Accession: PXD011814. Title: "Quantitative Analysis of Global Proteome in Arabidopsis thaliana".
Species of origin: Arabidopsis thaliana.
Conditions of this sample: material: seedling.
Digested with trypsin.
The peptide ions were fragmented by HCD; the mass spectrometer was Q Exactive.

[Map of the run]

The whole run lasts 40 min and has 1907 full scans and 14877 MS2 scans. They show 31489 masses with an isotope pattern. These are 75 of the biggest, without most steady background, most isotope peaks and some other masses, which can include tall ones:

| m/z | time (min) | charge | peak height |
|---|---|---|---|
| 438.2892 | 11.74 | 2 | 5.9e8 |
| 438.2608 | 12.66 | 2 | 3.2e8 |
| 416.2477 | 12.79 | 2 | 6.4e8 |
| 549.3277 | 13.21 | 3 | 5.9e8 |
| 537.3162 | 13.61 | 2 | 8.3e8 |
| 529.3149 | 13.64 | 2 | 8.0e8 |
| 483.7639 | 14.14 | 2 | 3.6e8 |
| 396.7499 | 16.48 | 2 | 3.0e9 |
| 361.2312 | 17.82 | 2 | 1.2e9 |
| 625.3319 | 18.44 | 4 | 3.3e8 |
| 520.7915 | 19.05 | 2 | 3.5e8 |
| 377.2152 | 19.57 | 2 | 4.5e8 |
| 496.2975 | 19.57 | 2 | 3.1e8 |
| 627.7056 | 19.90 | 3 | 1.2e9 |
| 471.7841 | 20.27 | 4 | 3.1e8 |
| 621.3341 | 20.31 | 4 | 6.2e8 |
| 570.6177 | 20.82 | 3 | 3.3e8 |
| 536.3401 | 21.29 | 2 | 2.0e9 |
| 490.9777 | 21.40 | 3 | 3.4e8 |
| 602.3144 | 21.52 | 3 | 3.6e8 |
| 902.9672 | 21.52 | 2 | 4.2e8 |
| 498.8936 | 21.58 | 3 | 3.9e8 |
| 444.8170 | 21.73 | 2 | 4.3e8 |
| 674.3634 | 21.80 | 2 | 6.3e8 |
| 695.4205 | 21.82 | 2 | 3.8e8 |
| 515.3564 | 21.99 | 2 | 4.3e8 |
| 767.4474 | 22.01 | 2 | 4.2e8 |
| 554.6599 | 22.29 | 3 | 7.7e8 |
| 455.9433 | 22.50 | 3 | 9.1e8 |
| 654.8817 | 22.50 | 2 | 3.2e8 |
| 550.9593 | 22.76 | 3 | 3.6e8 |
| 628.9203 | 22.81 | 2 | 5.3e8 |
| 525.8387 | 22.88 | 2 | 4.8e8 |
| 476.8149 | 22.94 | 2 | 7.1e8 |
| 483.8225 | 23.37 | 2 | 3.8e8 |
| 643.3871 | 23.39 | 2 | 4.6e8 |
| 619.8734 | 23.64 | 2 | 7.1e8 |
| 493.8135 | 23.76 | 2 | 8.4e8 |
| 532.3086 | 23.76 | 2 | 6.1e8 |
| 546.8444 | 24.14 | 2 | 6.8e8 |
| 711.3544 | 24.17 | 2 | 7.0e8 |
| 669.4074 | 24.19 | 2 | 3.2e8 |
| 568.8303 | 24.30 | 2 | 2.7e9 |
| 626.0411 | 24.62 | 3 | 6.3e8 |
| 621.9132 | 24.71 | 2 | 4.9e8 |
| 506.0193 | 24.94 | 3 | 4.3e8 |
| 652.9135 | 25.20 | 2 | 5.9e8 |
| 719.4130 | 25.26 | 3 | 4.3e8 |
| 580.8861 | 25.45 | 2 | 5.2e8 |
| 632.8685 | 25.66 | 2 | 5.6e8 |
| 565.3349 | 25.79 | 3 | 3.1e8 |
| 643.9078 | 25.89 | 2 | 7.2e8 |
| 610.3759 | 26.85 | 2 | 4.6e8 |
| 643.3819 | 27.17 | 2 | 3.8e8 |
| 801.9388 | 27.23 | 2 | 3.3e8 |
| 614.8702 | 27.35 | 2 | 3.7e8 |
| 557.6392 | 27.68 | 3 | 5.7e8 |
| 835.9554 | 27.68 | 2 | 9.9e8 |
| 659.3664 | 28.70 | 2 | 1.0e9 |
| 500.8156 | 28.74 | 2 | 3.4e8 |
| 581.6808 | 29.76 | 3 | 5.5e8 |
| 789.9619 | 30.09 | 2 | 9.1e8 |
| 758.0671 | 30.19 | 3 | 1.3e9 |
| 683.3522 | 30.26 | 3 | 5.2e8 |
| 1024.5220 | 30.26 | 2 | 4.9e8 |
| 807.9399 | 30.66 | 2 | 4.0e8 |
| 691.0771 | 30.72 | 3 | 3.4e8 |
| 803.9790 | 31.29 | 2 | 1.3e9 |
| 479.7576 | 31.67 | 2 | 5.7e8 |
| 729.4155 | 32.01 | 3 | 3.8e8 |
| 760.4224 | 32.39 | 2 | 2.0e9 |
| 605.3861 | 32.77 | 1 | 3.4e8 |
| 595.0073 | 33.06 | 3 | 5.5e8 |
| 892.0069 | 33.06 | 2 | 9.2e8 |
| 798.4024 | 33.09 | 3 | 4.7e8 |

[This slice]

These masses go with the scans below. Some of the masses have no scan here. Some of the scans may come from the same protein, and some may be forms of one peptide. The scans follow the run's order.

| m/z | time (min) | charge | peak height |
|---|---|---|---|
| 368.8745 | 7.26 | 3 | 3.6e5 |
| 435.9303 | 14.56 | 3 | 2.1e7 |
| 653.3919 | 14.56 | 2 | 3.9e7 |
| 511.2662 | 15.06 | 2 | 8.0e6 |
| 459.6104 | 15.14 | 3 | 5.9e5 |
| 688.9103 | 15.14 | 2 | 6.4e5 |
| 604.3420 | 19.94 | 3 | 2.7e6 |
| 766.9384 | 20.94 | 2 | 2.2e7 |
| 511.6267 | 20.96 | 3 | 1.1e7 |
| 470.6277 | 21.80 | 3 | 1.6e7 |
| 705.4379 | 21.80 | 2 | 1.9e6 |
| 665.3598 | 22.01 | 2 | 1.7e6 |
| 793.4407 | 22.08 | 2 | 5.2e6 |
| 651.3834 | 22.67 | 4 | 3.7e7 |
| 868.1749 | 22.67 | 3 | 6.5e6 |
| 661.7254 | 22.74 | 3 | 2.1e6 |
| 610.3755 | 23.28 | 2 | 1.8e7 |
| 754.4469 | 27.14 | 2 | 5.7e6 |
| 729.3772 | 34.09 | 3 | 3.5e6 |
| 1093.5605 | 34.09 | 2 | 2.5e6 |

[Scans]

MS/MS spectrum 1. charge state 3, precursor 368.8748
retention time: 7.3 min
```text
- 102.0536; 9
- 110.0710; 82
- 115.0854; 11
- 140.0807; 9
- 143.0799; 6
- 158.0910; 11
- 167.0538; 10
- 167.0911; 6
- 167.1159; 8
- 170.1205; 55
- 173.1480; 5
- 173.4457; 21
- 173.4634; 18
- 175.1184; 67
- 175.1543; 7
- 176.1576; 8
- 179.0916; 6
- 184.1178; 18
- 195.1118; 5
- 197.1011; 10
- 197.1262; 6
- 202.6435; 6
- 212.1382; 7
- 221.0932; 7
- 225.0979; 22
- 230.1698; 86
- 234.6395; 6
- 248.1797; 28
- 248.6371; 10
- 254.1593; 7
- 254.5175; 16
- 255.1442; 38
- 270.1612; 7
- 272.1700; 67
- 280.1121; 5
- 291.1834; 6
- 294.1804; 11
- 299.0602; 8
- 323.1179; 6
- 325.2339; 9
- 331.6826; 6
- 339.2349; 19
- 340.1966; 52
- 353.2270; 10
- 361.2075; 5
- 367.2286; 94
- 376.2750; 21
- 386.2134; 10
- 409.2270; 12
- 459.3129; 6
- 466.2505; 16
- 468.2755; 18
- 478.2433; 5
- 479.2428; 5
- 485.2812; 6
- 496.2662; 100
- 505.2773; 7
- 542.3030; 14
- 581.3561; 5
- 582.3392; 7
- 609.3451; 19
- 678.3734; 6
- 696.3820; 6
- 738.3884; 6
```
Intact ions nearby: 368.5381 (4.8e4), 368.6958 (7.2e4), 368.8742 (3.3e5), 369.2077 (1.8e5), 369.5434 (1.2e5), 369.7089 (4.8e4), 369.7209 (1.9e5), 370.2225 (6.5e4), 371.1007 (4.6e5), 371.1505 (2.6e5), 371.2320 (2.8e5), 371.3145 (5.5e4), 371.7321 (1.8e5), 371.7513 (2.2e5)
Peptide call: [+229.1629]-HEISHPR - 99%
Source protein: Mitochondrial glycoprotein family protein (At2g41600, A0A1P8AZU6)
Peak assignments: immonium E = 102.0536, immonium H = 110.0710, y1-NH3 = 158.0910, y1 = 175.1184, b1^2+ = 184.1178, internal-SH-CO = 197.1011, internal-SH = 225.0979, cleaved tag = 230.1698, b2^2+ = 248.6371, y2-H2O = 254.1593, y2-NH3 = 255.1442, y2 = 272.1700, a1 = 339.2349, b1 = 367.2286, y3 = 409.2270, a2 = 468.2755, y4-H2O = 478.2433, y4-NH3 = 479.2428, b2 = 496.2662, a3 = 581.3561, b3 = 609.3451, b4-H2O = 678.3734, b4 = 696.3820, y6 = 738.3884

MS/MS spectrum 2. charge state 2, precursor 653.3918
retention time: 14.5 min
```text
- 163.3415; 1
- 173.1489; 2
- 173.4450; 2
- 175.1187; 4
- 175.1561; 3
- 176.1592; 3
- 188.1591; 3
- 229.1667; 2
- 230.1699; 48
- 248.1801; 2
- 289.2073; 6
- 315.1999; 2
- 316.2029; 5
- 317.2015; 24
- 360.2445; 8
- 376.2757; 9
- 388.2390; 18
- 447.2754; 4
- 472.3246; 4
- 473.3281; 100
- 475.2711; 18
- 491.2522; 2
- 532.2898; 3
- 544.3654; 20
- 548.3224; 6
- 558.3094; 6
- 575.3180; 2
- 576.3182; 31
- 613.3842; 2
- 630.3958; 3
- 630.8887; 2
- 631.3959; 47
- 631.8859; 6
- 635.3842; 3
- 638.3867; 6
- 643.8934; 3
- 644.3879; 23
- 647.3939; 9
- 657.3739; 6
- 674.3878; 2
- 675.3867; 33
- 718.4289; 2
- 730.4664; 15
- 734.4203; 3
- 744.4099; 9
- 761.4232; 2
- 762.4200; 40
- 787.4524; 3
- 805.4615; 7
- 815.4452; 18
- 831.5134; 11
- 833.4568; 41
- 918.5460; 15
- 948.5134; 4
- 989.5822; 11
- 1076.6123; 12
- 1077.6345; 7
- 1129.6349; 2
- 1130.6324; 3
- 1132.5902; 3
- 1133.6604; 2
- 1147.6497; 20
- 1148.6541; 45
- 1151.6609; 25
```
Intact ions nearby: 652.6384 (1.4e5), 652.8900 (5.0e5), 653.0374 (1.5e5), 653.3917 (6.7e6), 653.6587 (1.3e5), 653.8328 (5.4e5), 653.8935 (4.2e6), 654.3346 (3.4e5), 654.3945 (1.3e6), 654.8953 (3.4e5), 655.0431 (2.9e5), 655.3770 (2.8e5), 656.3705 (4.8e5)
Peptide call: [+229.1629]-SASTVSAPK[+229.1629] - 99%
Source protein: 3-oxoacyl-[acyl-carrier-protein] synthase I, chloroplastic (KAS1, P52410)
Peak assignments: cleaved tag = 230.1699, a1 = 289.2073, y4^2+ = 316.2029, b1 = 317.2015, a2 = 360.2445, y1 = 376.2757, b2 = 388.2390, a3 = 447.2754, y2 = 473.3281, b3 = 475.2711, y3 = 544.3654, a4 = 548.3224, b4-H2O = 558.3094, b4 = 576.3182, y4-H2O = 613.3842, y4 = 631.3959, precursor-H2O^2+ = 644.3879, a5 = 647.3939, b5-H2O = 657.3739, b5 = 675.3867, y5 = 730.4664, a6 = 734.4203, b6-H2O = 744.4099, b6 = 762.4200, a7 = 805.4615, b7-H2O = 815.4452, y6 = 831.5134, b7 = 833.4568, y7 = 918.5460, y8 = 989.5822

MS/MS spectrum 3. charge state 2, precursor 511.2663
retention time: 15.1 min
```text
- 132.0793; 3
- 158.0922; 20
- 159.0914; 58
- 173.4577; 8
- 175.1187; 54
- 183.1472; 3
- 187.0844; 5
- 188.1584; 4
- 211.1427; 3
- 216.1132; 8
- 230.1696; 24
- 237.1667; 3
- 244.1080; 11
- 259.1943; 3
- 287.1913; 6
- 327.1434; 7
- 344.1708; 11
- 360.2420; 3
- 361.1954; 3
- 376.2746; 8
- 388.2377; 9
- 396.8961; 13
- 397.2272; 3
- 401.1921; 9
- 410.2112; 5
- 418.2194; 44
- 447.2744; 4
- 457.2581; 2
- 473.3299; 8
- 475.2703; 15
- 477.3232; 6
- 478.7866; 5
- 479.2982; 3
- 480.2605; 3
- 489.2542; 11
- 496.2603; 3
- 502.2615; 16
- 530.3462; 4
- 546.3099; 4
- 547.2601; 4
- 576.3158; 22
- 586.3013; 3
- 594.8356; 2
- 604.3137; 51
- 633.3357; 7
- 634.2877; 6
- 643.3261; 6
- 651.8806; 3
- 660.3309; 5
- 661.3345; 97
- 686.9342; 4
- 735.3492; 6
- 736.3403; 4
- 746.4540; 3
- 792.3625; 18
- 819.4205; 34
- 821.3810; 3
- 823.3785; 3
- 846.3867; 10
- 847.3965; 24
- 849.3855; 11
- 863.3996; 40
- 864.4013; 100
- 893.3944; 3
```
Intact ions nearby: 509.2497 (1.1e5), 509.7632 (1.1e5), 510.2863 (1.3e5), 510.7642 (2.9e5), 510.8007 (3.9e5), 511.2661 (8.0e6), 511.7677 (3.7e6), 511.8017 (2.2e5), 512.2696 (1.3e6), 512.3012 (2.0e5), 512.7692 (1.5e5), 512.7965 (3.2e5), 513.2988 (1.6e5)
Peptide call: [+229.1629]-GTSEGWR - 99%
Source protein: Transmembrane 9 superfamily member 12 (TMN12, F4JRE0)
Peak assignments: y1-NH3 = 158.0922, immonium W = 159.0914, y1 = 175.1187, internal-GW-CO = 216.1132, cleaved tag = 230.1696, internal-GW = 244.1080, a1 = 259.1943, b1 = 287.1913, y2-NH3 = 344.1708, a2 = 360.2420, y2 = 361.1954, b2 = 388.2377, y3-NH3 = 401.1921, y3 = 418.2194, a3 = 447.2744, b3-H2O = 457.2581, b3 = 475.2703, precursor-H2O^2+ = 502.2615, y4 = 547.2601, a4 = 576.3158, b4-H2O = 586.3013, b4 = 604.3137, a5 = 633.3357, y5 = 634.2877, b5-H2O = 643.3261, b5 = 661.3345

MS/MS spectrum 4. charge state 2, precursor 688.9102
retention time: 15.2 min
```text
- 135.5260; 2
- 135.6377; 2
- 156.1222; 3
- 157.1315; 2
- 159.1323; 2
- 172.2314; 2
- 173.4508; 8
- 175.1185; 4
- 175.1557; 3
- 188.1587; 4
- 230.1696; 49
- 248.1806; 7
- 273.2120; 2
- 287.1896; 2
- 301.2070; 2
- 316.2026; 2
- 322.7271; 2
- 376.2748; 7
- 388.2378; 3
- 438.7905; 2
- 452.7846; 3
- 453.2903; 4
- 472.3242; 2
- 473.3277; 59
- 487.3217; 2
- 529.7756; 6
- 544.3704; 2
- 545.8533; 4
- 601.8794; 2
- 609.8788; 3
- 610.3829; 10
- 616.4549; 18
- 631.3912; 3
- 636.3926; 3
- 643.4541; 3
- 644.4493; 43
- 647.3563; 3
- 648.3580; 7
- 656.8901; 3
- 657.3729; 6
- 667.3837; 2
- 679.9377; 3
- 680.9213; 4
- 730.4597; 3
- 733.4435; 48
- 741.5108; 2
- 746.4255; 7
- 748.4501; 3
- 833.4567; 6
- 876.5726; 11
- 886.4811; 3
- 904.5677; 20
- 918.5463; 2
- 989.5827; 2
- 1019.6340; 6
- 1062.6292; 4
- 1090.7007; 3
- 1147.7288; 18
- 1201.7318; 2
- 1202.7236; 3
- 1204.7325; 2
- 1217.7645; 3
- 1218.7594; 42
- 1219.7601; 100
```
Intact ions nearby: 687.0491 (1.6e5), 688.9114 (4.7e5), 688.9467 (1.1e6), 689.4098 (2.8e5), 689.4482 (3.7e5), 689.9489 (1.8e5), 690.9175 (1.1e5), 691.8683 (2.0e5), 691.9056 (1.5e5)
Against scan 2, the neutral mass is about 71.04 Da heavier. Shared peaks include scan 2's y1, y2, y3, y4, y5, y7 and y8. Shifted by that mass: that scan's b1 to 388.2378 (b2 here), b4 to 647.3563 (b5 here), b5 to 746.4255 (b6 here), b6 to 833.4567 (b7 here).
Peptide call: [+229.1629]-ASASTVSAPK[+229.1629] - 99%
Source protein: 3-oxoacyl-[acyl-carrier-protein] synthase I, chloroplastic (KAS1, P52410)
Peak assignments: cleaved tag = 230.1696, a1 = 273.2120, b1 = 301.2070, y1 = 376.2748, b2 = 388.2378, y2 = 473.3277, y3 = 544.3704, y4 = 631.3912, b5 = 647.3563, y5 = 730.4597, b6 = 746.4255, b7 = 833.4567, b8-H2O = 886.4811, y7 = 918.5463, y8 = 989.5827

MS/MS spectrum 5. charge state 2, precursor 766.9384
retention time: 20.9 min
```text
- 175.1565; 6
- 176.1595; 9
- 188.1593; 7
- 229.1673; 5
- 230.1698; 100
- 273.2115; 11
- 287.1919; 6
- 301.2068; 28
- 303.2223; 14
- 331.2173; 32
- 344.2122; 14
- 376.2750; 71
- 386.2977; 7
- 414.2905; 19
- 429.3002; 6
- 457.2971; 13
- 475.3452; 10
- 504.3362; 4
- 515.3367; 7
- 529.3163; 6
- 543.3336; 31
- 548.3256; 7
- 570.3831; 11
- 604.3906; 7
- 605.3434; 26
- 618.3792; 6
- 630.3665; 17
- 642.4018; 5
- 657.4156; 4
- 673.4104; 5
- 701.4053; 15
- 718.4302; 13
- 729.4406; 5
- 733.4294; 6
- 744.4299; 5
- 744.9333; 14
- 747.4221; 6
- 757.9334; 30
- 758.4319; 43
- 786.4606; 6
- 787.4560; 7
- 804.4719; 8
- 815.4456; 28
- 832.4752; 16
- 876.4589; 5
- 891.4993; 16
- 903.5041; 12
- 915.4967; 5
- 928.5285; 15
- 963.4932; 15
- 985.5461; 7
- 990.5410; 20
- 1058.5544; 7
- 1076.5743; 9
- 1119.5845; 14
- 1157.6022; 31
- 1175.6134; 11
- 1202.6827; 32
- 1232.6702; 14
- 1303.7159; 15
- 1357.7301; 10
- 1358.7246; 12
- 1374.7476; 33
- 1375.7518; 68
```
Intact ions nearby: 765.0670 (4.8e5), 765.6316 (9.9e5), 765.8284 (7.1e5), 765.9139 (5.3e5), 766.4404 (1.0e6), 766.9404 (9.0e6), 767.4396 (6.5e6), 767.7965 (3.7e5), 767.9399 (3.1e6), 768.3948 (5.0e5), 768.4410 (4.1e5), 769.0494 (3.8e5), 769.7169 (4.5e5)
Peptide call: [+229.1629]-ALESANLGGDK[+229.1629] - 99%
Source protein: 3-oxoacyl-[acyl-carrier-protein] synthase I, chloroplastic (KAS1, P52410)
Peak assignments: cleaved tag = 230.1698, a1 = 273.2115, b1 = 301.2068, y1 = 376.2750, a2 = 386.2977, b2 = 414.2905, a3 = 515.3367, b3 = 543.3336, y3 = 548.3256, y4 = 605.3434, b4 = 630.3665, a5 = 673.4104, b5 = 701.4053, y5 = 718.4302, precursor-H2O^2+ = 757.9334, precursor-NH3^2+ = 758.4319, a6 = 787.4560, b6 = 815.4456, y6 = 832.4752, y7 = 903.5041, b7 = 928.5285, b8 = 985.5461, y8 = 990.5410, y9 = 1119.5845, b10 = 1157.6022, y10 = 1232.6702

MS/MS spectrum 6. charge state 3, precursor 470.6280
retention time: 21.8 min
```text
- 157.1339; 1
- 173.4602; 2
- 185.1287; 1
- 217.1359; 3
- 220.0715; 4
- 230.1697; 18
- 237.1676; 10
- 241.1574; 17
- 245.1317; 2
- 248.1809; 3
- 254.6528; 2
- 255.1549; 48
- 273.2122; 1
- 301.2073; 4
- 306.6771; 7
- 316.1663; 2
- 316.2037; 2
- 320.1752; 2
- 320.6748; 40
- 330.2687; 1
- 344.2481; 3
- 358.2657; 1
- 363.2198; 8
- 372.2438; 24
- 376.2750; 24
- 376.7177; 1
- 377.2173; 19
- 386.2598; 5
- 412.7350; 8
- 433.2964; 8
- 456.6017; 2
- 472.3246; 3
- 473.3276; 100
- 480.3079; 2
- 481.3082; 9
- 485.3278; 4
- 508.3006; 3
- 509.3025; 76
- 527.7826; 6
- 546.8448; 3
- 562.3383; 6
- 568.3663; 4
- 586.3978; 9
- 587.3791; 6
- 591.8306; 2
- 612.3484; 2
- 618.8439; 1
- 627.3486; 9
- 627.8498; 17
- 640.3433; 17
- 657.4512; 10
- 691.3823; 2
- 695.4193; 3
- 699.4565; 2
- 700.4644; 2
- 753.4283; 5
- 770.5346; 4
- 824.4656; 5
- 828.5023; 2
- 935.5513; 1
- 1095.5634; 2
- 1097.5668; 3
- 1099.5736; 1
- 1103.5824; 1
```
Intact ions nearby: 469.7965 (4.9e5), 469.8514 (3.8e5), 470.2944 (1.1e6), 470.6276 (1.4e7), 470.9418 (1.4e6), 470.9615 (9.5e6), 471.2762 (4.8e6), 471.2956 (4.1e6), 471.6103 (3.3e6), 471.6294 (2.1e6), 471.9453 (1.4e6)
Peptide call: [+229.1629]-AAHMLALPK[+229.1629] - 99%
Source protein: Delta-1-pyrroline-5-carboxylate dehydrogenase 12A1, mitochondrial (ALDH12A1, Q8VZC3)
Peak assignments: internal-LA-CO = 157.1339, internal-LA = 185.1287, internal-ML-CO = 217.1359, cleaved tag = 230.1697, y2^2+ = 237.1676, internal-ML = 245.1317, b3^2+ = 255.1549, a1 = 273.2122, b1 = 301.2073, internal-MLA = 316.1663, b4^2+ = 320.6748, a2 = 344.2481, y1-H2O = 358.2657, b2 = 372.2438, y1 = 376.2750, b5^2+ = 377.2173, b6^2+ = 412.7350, y2 = 473.3276, a3 = 481.3082, b3 = 509.3025, a4 = 612.3484, b4 = 640.3433, y4 = 657.4512, b5 = 753.4283, y5 = 770.5346, b6 = 824.4656

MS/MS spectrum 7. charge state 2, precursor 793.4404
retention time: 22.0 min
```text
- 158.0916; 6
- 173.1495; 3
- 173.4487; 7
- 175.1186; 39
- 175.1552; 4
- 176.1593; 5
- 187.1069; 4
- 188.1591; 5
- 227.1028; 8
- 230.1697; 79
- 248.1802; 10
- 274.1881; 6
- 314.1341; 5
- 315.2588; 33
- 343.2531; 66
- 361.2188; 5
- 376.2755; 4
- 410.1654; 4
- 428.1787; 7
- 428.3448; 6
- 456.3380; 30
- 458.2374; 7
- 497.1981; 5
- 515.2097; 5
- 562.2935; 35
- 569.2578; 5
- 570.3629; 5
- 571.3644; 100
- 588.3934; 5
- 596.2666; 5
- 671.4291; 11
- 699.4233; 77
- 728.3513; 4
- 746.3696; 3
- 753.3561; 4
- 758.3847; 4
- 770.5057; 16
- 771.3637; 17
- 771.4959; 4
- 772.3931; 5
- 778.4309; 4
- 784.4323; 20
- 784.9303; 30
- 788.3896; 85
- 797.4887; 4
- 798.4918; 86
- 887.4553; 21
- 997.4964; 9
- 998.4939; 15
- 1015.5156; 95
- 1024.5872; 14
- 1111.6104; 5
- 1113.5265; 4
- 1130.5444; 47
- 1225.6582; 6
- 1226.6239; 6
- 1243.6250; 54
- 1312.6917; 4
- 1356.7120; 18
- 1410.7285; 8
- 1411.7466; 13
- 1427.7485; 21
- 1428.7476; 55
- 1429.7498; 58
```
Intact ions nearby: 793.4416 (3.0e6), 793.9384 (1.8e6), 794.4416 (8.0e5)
Peptide call: [+229.1629]-LIDQVPESNSVR - 99%
Source protein: Phosphoinositide phosphatase SAC7 (SAC7, Q9C5G5)
Peak assignments: y1-NH3 = 158.0916, y1 = 175.1186, internal-SV = 187.1069, internal-PE = 227.1028, cleaved tag = 230.1697, y2 = 274.1881, internal-PES = 314.1341, a1 = 315.2588, b1 = 343.2531, y3 = 361.2188, internal-PESN = 428.1787, a2 = 428.3448, b2 = 456.3380, y4-NH3 = 458.2374, internal-PESNS = 515.2097, y5 = 562.2935, b3 = 571.3644, a4 = 671.4291, b4 = 699.4233, y7-NH3 = 771.3637, precursor-H2O^2+ = 784.4323, precursor-NH3^2+ = 784.9303, y7 = 788.3896, b5 = 798.4918, y8 = 887.4553, y9-H2O = 997.4964, y9-NH3 = 998.4939, y9 = 1015.5156, b7 = 1024.5872, b8 = 1111.6104, y10 = 1130.5444, b9 = 1225.6582, y11 = 1243.6250, b10 = 1312.6917

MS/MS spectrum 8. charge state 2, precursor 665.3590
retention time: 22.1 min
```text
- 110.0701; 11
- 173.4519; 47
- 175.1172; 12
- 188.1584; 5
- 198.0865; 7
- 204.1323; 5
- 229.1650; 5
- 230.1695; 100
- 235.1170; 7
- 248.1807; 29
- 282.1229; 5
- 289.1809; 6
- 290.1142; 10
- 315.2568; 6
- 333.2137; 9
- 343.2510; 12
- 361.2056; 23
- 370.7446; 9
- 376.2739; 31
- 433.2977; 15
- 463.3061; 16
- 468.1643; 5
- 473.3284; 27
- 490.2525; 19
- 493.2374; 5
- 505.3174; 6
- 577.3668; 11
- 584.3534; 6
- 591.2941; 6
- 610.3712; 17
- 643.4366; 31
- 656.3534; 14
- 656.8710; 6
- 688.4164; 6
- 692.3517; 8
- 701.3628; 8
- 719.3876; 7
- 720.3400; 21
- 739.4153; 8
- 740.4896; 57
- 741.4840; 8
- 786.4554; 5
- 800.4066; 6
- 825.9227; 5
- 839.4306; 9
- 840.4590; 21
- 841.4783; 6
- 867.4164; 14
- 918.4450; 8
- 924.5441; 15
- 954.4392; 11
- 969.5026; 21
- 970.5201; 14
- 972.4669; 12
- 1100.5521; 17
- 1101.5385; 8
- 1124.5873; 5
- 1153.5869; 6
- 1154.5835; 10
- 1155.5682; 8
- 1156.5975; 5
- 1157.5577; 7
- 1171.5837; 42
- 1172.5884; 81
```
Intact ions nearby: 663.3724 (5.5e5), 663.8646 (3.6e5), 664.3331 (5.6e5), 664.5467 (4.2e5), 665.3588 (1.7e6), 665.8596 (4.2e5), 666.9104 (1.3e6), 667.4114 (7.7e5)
Peptide call: [+229.1629]-METEFSK[+229.1629] - 99%
Source protein: Phosphoinositide phosphatase SAC7 (SAC7, Q9C5G5)
Peak assignments: cleaved tag = 230.1695, a1 = 333.2137, b1 = 361.2056, y1 = 376.2739, y2 = 463.3061, b2 = 490.2525, b3 = 591.2941, y3 = 610.3712, precursor-H2O^2+ = 656.3534, b4 = 720.3400, y4 = 739.4153, y5 = 840.4590, b5 = 867.4164, b6 = 954.4392, y6 = 969.5026

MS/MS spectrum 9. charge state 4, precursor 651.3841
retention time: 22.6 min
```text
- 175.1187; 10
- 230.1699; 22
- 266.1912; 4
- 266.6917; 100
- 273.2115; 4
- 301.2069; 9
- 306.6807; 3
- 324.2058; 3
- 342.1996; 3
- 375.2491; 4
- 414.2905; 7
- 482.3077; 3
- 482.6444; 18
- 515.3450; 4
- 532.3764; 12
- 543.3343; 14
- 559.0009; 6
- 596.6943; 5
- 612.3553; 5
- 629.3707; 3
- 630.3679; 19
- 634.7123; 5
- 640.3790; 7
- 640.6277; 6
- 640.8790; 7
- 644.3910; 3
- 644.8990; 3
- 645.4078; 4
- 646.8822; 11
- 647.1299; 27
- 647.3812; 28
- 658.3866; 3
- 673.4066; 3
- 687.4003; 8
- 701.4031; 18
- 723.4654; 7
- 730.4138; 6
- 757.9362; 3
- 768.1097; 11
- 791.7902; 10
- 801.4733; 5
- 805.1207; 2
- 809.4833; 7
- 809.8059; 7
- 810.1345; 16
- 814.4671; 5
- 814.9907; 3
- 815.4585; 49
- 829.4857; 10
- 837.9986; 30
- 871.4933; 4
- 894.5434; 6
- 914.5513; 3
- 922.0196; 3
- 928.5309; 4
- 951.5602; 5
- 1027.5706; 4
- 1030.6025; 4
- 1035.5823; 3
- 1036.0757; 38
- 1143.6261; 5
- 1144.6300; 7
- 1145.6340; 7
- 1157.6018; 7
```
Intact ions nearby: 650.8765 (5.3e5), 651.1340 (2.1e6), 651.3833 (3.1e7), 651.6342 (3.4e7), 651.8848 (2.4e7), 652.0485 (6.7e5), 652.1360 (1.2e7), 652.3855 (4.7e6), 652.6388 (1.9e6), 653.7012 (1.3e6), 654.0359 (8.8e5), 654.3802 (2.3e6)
Compared with scan 5, the neutral mass is about 1069.65 Da heavier. Shared peaks include scan 5's b1, b2, b3, b4, b5, b7 and b10.
Peptide call: [+229.1629]-ALESANLGGDK[+229.1629]LNTIDK[+229.1629]R - 99%
Source protein: 3-oxoacyl-[acyl-carrier-protein] synthase I, chloroplastic (KAS1, P52410)
Peak assignments: y1 = 175.1187, cleaved tag = 230.1699, y2^2+ = 266.6917, a1 = 273.2115, b1 = 301.2069, y3^2+ = 324.2058, b2 = 414.2905, y8^3+ = 482.6444, a3 = 515.3450, y2 = 532.3764, b3 = 543.3343, y11^3+ = 559.0009, y12^3+ = 596.6943, b4-H2O = 612.3553, b4 = 630.3679, y13^3+ = 634.7123, precursor-H2O^4+ = 646.8822, precursor-NH3^4+ = 647.1299, precursor-NH3^4+ isotope = 647.3812, y14^3+ = 658.3866, a5 = 673.4066, y15^3+ = 687.4003, b5 = 701.4031, y8^2+ = 723.4654, y16^3+ = 730.4138, b11^2+ = 757.9362, y17^3+ = 768.1097, y10^2+ = 809.4833, b17^3+ = 810.1345, b12^2+ = 814.4671, y11-NH3^2+ = 829.4857, y11^2+ = 837.9986, b13^2+ = 871.4933, y12^2+ = 894.5434, b14^2+ = 922.0196, b7 = 928.5309, y13^2+ = 951.5602, b16-NH3^2+ = 1027.5706, y15^2+ = 1030.6025, b16^2+ = 1036.0757, b10 = 1157.6018

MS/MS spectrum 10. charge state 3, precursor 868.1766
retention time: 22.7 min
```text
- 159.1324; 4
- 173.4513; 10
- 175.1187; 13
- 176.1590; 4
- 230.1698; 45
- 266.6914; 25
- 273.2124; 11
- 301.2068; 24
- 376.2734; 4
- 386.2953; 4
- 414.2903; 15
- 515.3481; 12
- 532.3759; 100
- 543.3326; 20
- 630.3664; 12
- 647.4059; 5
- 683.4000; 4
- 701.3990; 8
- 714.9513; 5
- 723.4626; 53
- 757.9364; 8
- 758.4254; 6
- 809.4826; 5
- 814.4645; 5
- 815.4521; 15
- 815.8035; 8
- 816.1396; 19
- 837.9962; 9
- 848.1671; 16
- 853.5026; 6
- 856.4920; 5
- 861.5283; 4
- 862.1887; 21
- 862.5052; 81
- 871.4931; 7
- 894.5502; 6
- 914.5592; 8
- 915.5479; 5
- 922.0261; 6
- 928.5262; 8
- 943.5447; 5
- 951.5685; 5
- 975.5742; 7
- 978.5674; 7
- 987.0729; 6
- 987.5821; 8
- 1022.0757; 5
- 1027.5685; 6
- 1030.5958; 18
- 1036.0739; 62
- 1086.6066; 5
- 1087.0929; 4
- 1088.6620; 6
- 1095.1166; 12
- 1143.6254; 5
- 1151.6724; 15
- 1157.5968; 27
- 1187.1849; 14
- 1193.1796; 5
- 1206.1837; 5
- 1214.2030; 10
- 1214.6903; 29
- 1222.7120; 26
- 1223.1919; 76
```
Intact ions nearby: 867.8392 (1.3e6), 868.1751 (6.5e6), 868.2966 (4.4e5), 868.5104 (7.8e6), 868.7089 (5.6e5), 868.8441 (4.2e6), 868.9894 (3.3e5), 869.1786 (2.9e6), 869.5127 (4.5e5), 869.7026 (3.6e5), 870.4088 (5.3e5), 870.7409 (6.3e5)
Same neutral mass as scan 9, in a different charge state and at about the same time. The peaks in common include that scan's y2, y2^2+, y8^2+, y10^2+, y11^2+, y12^2+, y13^2+ and y15^2+.
Peptide call: [+229.1629]-ALESANLGGDK[+229.1629]LNTIDK[+229.1629]R - 99%
Source protein: 3-oxoacyl-[acyl-carrier-protein] synthase I, chloroplastic (KAS1, P52410)
Peak assignments: y1 = 175.1187, cleaved tag = 230.1698, y2^2+ = 266.6914, a1 = 273.2124, b1 = 301.2068, a2 = 386.2953, b2 = 414.2903, y2 = 532.3759, b3 = 543.3326, b4 = 630.3664, y3 = 647.4059, b5-H2O = 683.4000, b5 = 701.3990, y8-NH3^2+ = 714.9513, y8^2+ = 723.4626, b11^2+ = 757.9364, y10^2+ = 809.4826, b12^2+ = 814.4645, b6 = 815.4521, y11^2+ = 837.9962, y5 = 861.5283, precursor-NH3^3+ = 862.5052, b13^2+ = 871.4931, y12^2+ = 894.5502, b14^2+ = 922.0261, b7 = 928.5262, y13^2+ = 951.5685, y6 = 975.5742, b15^2+ = 978.5674, y14^2+ = 987.0729, y14^2+ isotope = 987.5821, y15-NH3^2+ = 1022.0757, b16-NH3^2+ = 1027.5685, y15^2+ = 1030.5958, b16^2+ = 1036.0739, y16-NH3^2+ = 1086.6066, y7 = 1088.6620, y16^2+ = 1095.1166, y17^2+ = 1151.6724, b10 = 1157.5968, b17-NH3^2+ = 1206.1837, b17^2+ = 1214.6903

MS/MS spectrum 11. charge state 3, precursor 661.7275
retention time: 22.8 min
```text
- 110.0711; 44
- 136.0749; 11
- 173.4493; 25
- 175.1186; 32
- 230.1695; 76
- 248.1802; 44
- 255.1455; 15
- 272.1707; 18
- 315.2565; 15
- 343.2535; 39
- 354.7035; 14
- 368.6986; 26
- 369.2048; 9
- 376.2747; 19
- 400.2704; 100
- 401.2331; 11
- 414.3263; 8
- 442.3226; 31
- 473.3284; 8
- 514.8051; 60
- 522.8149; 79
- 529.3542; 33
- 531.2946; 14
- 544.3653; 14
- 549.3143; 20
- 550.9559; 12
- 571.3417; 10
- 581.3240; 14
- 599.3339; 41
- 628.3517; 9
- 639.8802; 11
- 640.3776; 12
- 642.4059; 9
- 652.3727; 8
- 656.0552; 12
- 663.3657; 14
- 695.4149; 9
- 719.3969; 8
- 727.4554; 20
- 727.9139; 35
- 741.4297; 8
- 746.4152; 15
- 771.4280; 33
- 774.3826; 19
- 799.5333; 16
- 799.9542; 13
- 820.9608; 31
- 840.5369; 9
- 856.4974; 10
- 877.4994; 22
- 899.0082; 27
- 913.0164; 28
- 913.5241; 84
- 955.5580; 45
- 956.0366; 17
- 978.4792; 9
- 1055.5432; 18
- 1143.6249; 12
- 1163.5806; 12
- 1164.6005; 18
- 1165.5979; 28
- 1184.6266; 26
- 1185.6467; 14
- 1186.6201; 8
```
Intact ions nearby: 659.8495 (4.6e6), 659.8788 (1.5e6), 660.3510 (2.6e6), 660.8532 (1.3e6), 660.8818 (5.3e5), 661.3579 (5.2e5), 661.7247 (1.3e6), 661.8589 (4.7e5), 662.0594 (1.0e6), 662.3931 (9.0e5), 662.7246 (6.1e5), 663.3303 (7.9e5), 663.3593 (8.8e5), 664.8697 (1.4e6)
Peptide call: [+229.1629]-LVSPTIDNDGK[+229.1629]LPR - 99%
Source protein: PEBP (Phosphatidylethanolamine-binding protein) family protein (At5g01300, Q9M042)
Peak assignments: y1 = 175.1186, cleaved tag = 230.1695, y2-NH3 = 255.1455, y2 = 272.1707, a1 = 315.2565, b1 = 343.2535, y5^2+ = 400.2704, a2 = 414.3263, b2 = 442.3226, y7^2+ = 514.8051, b3 = 529.3542, precursor-NH3^3+ = 656.0552, y11-NH3^2+ = 719.3969, b5 = 727.4554, y11^2+ = 727.9139, y12^2+ = 771.4280, y5 = 799.5333, b11^2+ = 799.9542, y13^2+ = 820.9608, b6 = 840.5369, b12^2+ = 856.4974, b7 = 955.5580, y8 = 1143.6249, b9 = 1184.6266

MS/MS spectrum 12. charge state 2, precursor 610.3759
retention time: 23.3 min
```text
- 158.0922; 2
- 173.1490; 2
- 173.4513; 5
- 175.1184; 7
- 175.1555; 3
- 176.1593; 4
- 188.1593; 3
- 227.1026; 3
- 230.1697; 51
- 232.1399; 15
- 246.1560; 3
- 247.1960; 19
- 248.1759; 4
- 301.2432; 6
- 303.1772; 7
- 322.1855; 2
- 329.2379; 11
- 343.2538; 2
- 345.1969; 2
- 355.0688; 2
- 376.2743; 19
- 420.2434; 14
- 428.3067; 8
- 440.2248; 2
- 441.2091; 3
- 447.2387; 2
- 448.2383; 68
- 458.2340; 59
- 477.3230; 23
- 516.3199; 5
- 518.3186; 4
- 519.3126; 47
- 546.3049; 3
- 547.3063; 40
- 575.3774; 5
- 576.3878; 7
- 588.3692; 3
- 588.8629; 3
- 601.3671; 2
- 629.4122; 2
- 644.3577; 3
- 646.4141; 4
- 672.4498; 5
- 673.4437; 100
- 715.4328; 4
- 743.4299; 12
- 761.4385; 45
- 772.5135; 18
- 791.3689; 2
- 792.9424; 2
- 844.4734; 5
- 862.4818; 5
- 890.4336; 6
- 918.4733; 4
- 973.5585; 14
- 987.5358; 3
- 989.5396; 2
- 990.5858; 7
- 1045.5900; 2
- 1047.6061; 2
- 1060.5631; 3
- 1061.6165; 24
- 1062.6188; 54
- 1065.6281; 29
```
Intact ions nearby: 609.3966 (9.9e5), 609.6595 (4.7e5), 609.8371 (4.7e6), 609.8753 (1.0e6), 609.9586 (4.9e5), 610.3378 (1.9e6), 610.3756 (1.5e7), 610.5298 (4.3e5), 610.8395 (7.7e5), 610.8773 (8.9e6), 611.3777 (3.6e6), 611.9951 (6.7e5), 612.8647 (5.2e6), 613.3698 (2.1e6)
Peptide call: [+229.1629]-VNNSVTK[+229.1629] - 35%
Source protein: Cytochrome P450 84A4 (CYP84A4, F4JW83), if the peptide is right
Peak assignments: cleaved tag = 230.1697, a1 = 301.2432, b1 = 329.2379, y1 = 376.2743, y2 = 477.3230, y3 = 576.3878, precursor-H2O^2+ = 601.3671, b4 = 644.3577, a5 = 715.4328, b5 = 743.4299, b6 = 844.4734
Probable second peptide in the scan: [+229.1629]-VVFADPEGR [z=2] - y1 = 175.1184, y2 = 232.1399, b2 = 428.3067, y4 = 458.2340, b3 = 575.3774, b4 = 646.4141, b5 = 761.4385, y7 = 791.3689, y8 = 890.4336, b7 = 987.5358

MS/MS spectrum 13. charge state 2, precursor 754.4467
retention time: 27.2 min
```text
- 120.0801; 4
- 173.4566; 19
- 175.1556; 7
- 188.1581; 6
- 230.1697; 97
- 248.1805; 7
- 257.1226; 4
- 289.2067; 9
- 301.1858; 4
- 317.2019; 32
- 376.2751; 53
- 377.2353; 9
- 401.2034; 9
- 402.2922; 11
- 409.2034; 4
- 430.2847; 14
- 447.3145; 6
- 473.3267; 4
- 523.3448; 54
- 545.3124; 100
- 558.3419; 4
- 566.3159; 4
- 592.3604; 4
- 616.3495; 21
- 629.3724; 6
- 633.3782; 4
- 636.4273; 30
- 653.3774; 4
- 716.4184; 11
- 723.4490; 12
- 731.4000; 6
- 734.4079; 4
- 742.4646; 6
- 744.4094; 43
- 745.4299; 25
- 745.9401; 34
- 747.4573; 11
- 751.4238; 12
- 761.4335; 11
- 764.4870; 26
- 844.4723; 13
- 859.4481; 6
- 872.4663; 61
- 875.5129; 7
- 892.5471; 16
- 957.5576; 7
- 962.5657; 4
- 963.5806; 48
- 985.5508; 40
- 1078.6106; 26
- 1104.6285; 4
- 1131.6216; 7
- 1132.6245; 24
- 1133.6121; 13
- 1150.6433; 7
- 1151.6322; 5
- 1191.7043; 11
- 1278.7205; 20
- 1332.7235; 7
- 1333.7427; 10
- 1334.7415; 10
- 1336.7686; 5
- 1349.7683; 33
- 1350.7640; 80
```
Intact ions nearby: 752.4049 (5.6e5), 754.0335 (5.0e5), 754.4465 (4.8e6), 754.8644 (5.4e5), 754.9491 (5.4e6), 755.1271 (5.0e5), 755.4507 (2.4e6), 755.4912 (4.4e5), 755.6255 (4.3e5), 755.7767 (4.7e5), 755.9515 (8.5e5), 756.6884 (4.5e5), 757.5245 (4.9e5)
Peptide call: [+229.1629]-SLDAQQIFK[+229.1629] - 99%
Source protein: Histone-binding protein MSI1 (MSI1, O22467)
Peak assignments: immonium F = 120.0801, cleaved tag = 230.1697, internal-QQ = 257.1226, a1 = 289.2067, b1 = 317.2019, y1 = 376.2751, a2 = 402.2922, b2 = 430.2847, y2 = 523.3448, b3 = 545.3124, b4 = 616.3495, y3 = 636.4273, a5 = 716.4184, b5 = 744.4094, precursor-NH3^2+ = 745.9401, y4-NH3 = 747.4573, y4 = 764.4870, a6 = 844.4723, b6 = 872.4663, y5-NH3 = 875.5129, y5 = 892.5471, a7 = 957.5576, y6 = 963.5806, b7 = 985.5508, y7 = 1078.6106, a8 = 1104.6285, b8 = 1132.6245

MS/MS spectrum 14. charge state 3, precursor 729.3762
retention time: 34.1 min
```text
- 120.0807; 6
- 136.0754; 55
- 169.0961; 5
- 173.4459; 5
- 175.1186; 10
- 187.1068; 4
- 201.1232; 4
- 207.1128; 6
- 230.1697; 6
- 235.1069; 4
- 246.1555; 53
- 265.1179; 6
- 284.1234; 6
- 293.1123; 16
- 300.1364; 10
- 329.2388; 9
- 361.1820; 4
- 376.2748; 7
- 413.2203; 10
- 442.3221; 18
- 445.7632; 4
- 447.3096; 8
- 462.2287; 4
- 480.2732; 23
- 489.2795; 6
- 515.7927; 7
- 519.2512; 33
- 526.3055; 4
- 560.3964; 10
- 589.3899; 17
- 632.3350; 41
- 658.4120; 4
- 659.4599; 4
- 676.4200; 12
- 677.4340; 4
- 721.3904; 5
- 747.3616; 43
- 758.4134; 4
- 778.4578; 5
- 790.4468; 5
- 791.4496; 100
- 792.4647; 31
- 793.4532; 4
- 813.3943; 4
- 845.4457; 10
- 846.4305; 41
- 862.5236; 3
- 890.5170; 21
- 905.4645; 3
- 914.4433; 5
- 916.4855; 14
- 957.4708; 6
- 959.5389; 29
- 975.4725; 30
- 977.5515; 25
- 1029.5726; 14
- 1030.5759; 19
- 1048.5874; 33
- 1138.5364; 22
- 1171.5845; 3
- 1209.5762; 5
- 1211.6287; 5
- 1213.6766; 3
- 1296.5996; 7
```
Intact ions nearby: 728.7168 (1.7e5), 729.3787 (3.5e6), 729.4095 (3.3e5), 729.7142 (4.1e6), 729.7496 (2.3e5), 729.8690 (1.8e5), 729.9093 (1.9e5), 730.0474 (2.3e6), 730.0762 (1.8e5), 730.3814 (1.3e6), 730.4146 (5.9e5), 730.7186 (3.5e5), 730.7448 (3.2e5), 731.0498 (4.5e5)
Peptide call: [+229.1629]-VLFSDVSAYEVDLGTDAR - 99%
Source protein: 10 kDa chaperonin 2, chloroplastic (CPN10-2, O80504)
Peak assignments: immonium F = 120.0807, immonium Y = 136.0754, internal-VS-H2O = 169.0961, y1 = 175.1186, internal-VS = 187.1068, internal-FS-CO = 207.1128, cleaved tag = 230.1697, internal-FS = 235.1069, y2 = 246.1555, internal-YE-CO = 265.1179, internal-YE = 293.1123, b1 = 329.2388, y3 = 361.1820, b2 = 442.3221, y4 = 462.2287, y5 = 519.2512, b3 = 589.3899, y6 = 632.3350, b4-H2O = 658.4120, b4 = 676.4200, y7 = 747.3616, b5 = 791.4496, y8 = 846.4305, a6 = 862.5236, b6 = 890.5170, y9-H2O = 957.4708, b7-H2O = 959.5389, y9 = 975.4725, b7 = 977.5515, b8-H2O = 1030.5759, b8 = 1048.5874, y10 = 1138.5364, y11 = 1209.5762, y12 = 1296.5996

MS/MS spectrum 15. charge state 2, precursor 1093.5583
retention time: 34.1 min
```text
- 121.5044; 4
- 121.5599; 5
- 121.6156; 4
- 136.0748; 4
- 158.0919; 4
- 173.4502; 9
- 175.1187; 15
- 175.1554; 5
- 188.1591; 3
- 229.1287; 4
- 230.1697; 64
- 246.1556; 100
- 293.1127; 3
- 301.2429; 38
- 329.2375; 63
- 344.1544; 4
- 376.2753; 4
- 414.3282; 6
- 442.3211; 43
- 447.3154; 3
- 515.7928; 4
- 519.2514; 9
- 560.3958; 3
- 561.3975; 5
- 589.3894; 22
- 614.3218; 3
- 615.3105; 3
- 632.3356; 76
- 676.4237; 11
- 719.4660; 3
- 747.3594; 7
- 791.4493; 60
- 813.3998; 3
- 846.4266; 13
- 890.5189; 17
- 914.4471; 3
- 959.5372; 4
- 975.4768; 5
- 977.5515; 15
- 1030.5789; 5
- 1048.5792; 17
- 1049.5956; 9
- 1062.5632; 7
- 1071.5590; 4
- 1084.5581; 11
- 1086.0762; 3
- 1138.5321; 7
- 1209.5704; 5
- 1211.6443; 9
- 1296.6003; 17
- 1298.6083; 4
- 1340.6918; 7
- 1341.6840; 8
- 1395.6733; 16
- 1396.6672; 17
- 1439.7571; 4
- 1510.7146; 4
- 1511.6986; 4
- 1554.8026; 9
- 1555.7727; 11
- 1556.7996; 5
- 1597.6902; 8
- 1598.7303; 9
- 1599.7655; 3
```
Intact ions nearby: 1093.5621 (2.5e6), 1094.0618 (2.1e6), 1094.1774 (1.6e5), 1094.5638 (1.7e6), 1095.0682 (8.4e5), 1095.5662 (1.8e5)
Same neutral mass as scan 14, at another charge and at about the same time. The peaks in common include that scan's y5, y6, y7, y8, y9, y10, y11 and y12.
Peptide call: [+229.1629]-VLFSDVSAYEVDLGTDAR - 99%
Source protein: 10 kDa chaperonin 2, chloroplastic (CPN10-2, O80504)
Peak assignments: immonium Y = 136.0748, y1-NH3 = 158.0919, y1 = 175.1187, y2-NH3 = 229.1287, cleaved tag = 230.1697, y2 = 246.1556, internal-YE = 293.1127, a1 = 301.2429, b1 = 329.2375, y3-NH3 = 344.1544, a2 = 414.3282, b2 = 442.3211, y5 = 519.2514, a3 = 561.3975, b3 = 589.3894, y6-H2O = 614.3218, y6-NH3 = 615.3105, y6 = 632.3356, b4 = 676.4237, y7 = 747.3594, b5 = 791.4493, y8 = 846.4266, b6 = 890.5189, b7-H2O = 959.5372, y9 = 975.4768, b7 = 977.5515, b8-H2O = 1030.5789, b8 = 1048.5792, precursor-H2O^2+ = 1084.5581, y10 = 1138.5321, y11 = 1209.5704, b9 = 1211.6443, y12 = 1296.6003, b10 = 1340.6918, b10 isotope = 1341.6840, y13 = 1395.6733, y13 isotope = 1396.6672, b11 = 1439.7571, y14 = 1510.7146, b12 = 1554.8026

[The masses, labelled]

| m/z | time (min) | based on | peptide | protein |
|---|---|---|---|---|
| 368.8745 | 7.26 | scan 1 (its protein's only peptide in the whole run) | [+229.1629]-HEISHPR | Mitochondrial glycoprotein family protein (A0A1P8AZU6) (rests on one peptide) |
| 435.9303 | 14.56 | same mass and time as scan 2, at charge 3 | [+229.1629]-SASTVSAPK[+229.1629] | KAS1 |
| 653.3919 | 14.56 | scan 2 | [+229.1629]-SASTVSAPK[+229.1629] | KAS1 |
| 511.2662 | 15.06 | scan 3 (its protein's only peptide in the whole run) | [+229.1629]-GTSEGWR | TMN12 (rests on one peptide) |
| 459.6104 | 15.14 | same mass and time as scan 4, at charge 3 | [+229.1629]-ASASTVSAPK[+229.1629] | KAS1 |
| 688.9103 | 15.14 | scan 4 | [+229.1629]-ASASTVSAPK[+229.1629] | KAS1 |
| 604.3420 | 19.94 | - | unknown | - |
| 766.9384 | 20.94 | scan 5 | [+229.1629]-ALESANLGGDK[+229.1629] | KAS1 |
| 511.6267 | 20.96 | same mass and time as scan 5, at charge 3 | [+229.1629]-ALESANLGGDK[+229.1629] | KAS1 |
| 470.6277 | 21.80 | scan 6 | [+229.1629]-AAHMLALPK[+229.1629] | ALDH12A1 |
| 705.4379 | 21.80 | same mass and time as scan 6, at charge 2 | [+229.1629]-AAHMLALPK[+229.1629] | ALDH12A1 |
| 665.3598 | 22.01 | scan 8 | [+229.1629]-METEFSK[+229.1629] | SAC7 |
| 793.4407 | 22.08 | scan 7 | [+229.1629]-LIDQVPESNSVR | SAC7 |
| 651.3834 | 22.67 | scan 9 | [+229.1629]-ALESANLGGDK[+229.1629]LNTIDK[+229.1629]R | KAS1 |
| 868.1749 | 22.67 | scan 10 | [+229.1629]-ALESANLGGDK[+229.1629]LNTIDK[+229.1629]R | KAS1 |
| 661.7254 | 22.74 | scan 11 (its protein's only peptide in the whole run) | [+229.1629]-LVSPTIDNDGK[+229.1629]LPR | PEBP (Phosphatidylethanolamine-binding protein) family protein (Q9M042) (rests on one peptide) |
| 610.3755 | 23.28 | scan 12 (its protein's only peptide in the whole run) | [+229.1629]-VNNSVTK[+229.1629] (only a guess) | CYP84A4, if the peptide is right (rests on one peptide) |
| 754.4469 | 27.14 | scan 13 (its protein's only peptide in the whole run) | [+229.1629]-SLDAQQIFK[+229.1629] | MSI1 (rests on one peptide) |
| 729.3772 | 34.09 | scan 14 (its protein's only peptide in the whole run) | [+229.1629]-VLFSDVSAYEVDLGTDAR | CPN10-2 (rests on one peptide) |
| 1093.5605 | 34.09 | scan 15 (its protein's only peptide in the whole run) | [+229.1629]-VLFSDVSAYEVDLGTDAR | CPN10-2 (rests on one peptide) |

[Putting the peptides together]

- Scans 2, 4, 5, 9 and 10: 4 peptides of 3-oxoacyl-[acyl-carrier-protein] synthase I, chloroplastic (KAS1, P52410). These scans cover residues 45-54 and 142-159 of its 473 residues.
- Scans 7 and 8: 2 peptides of Phosphoinositide phosphatase SAC7 (SAC7, Q9C5G5). These scans cover residues 47-58 and 122-128 of its 597 residues.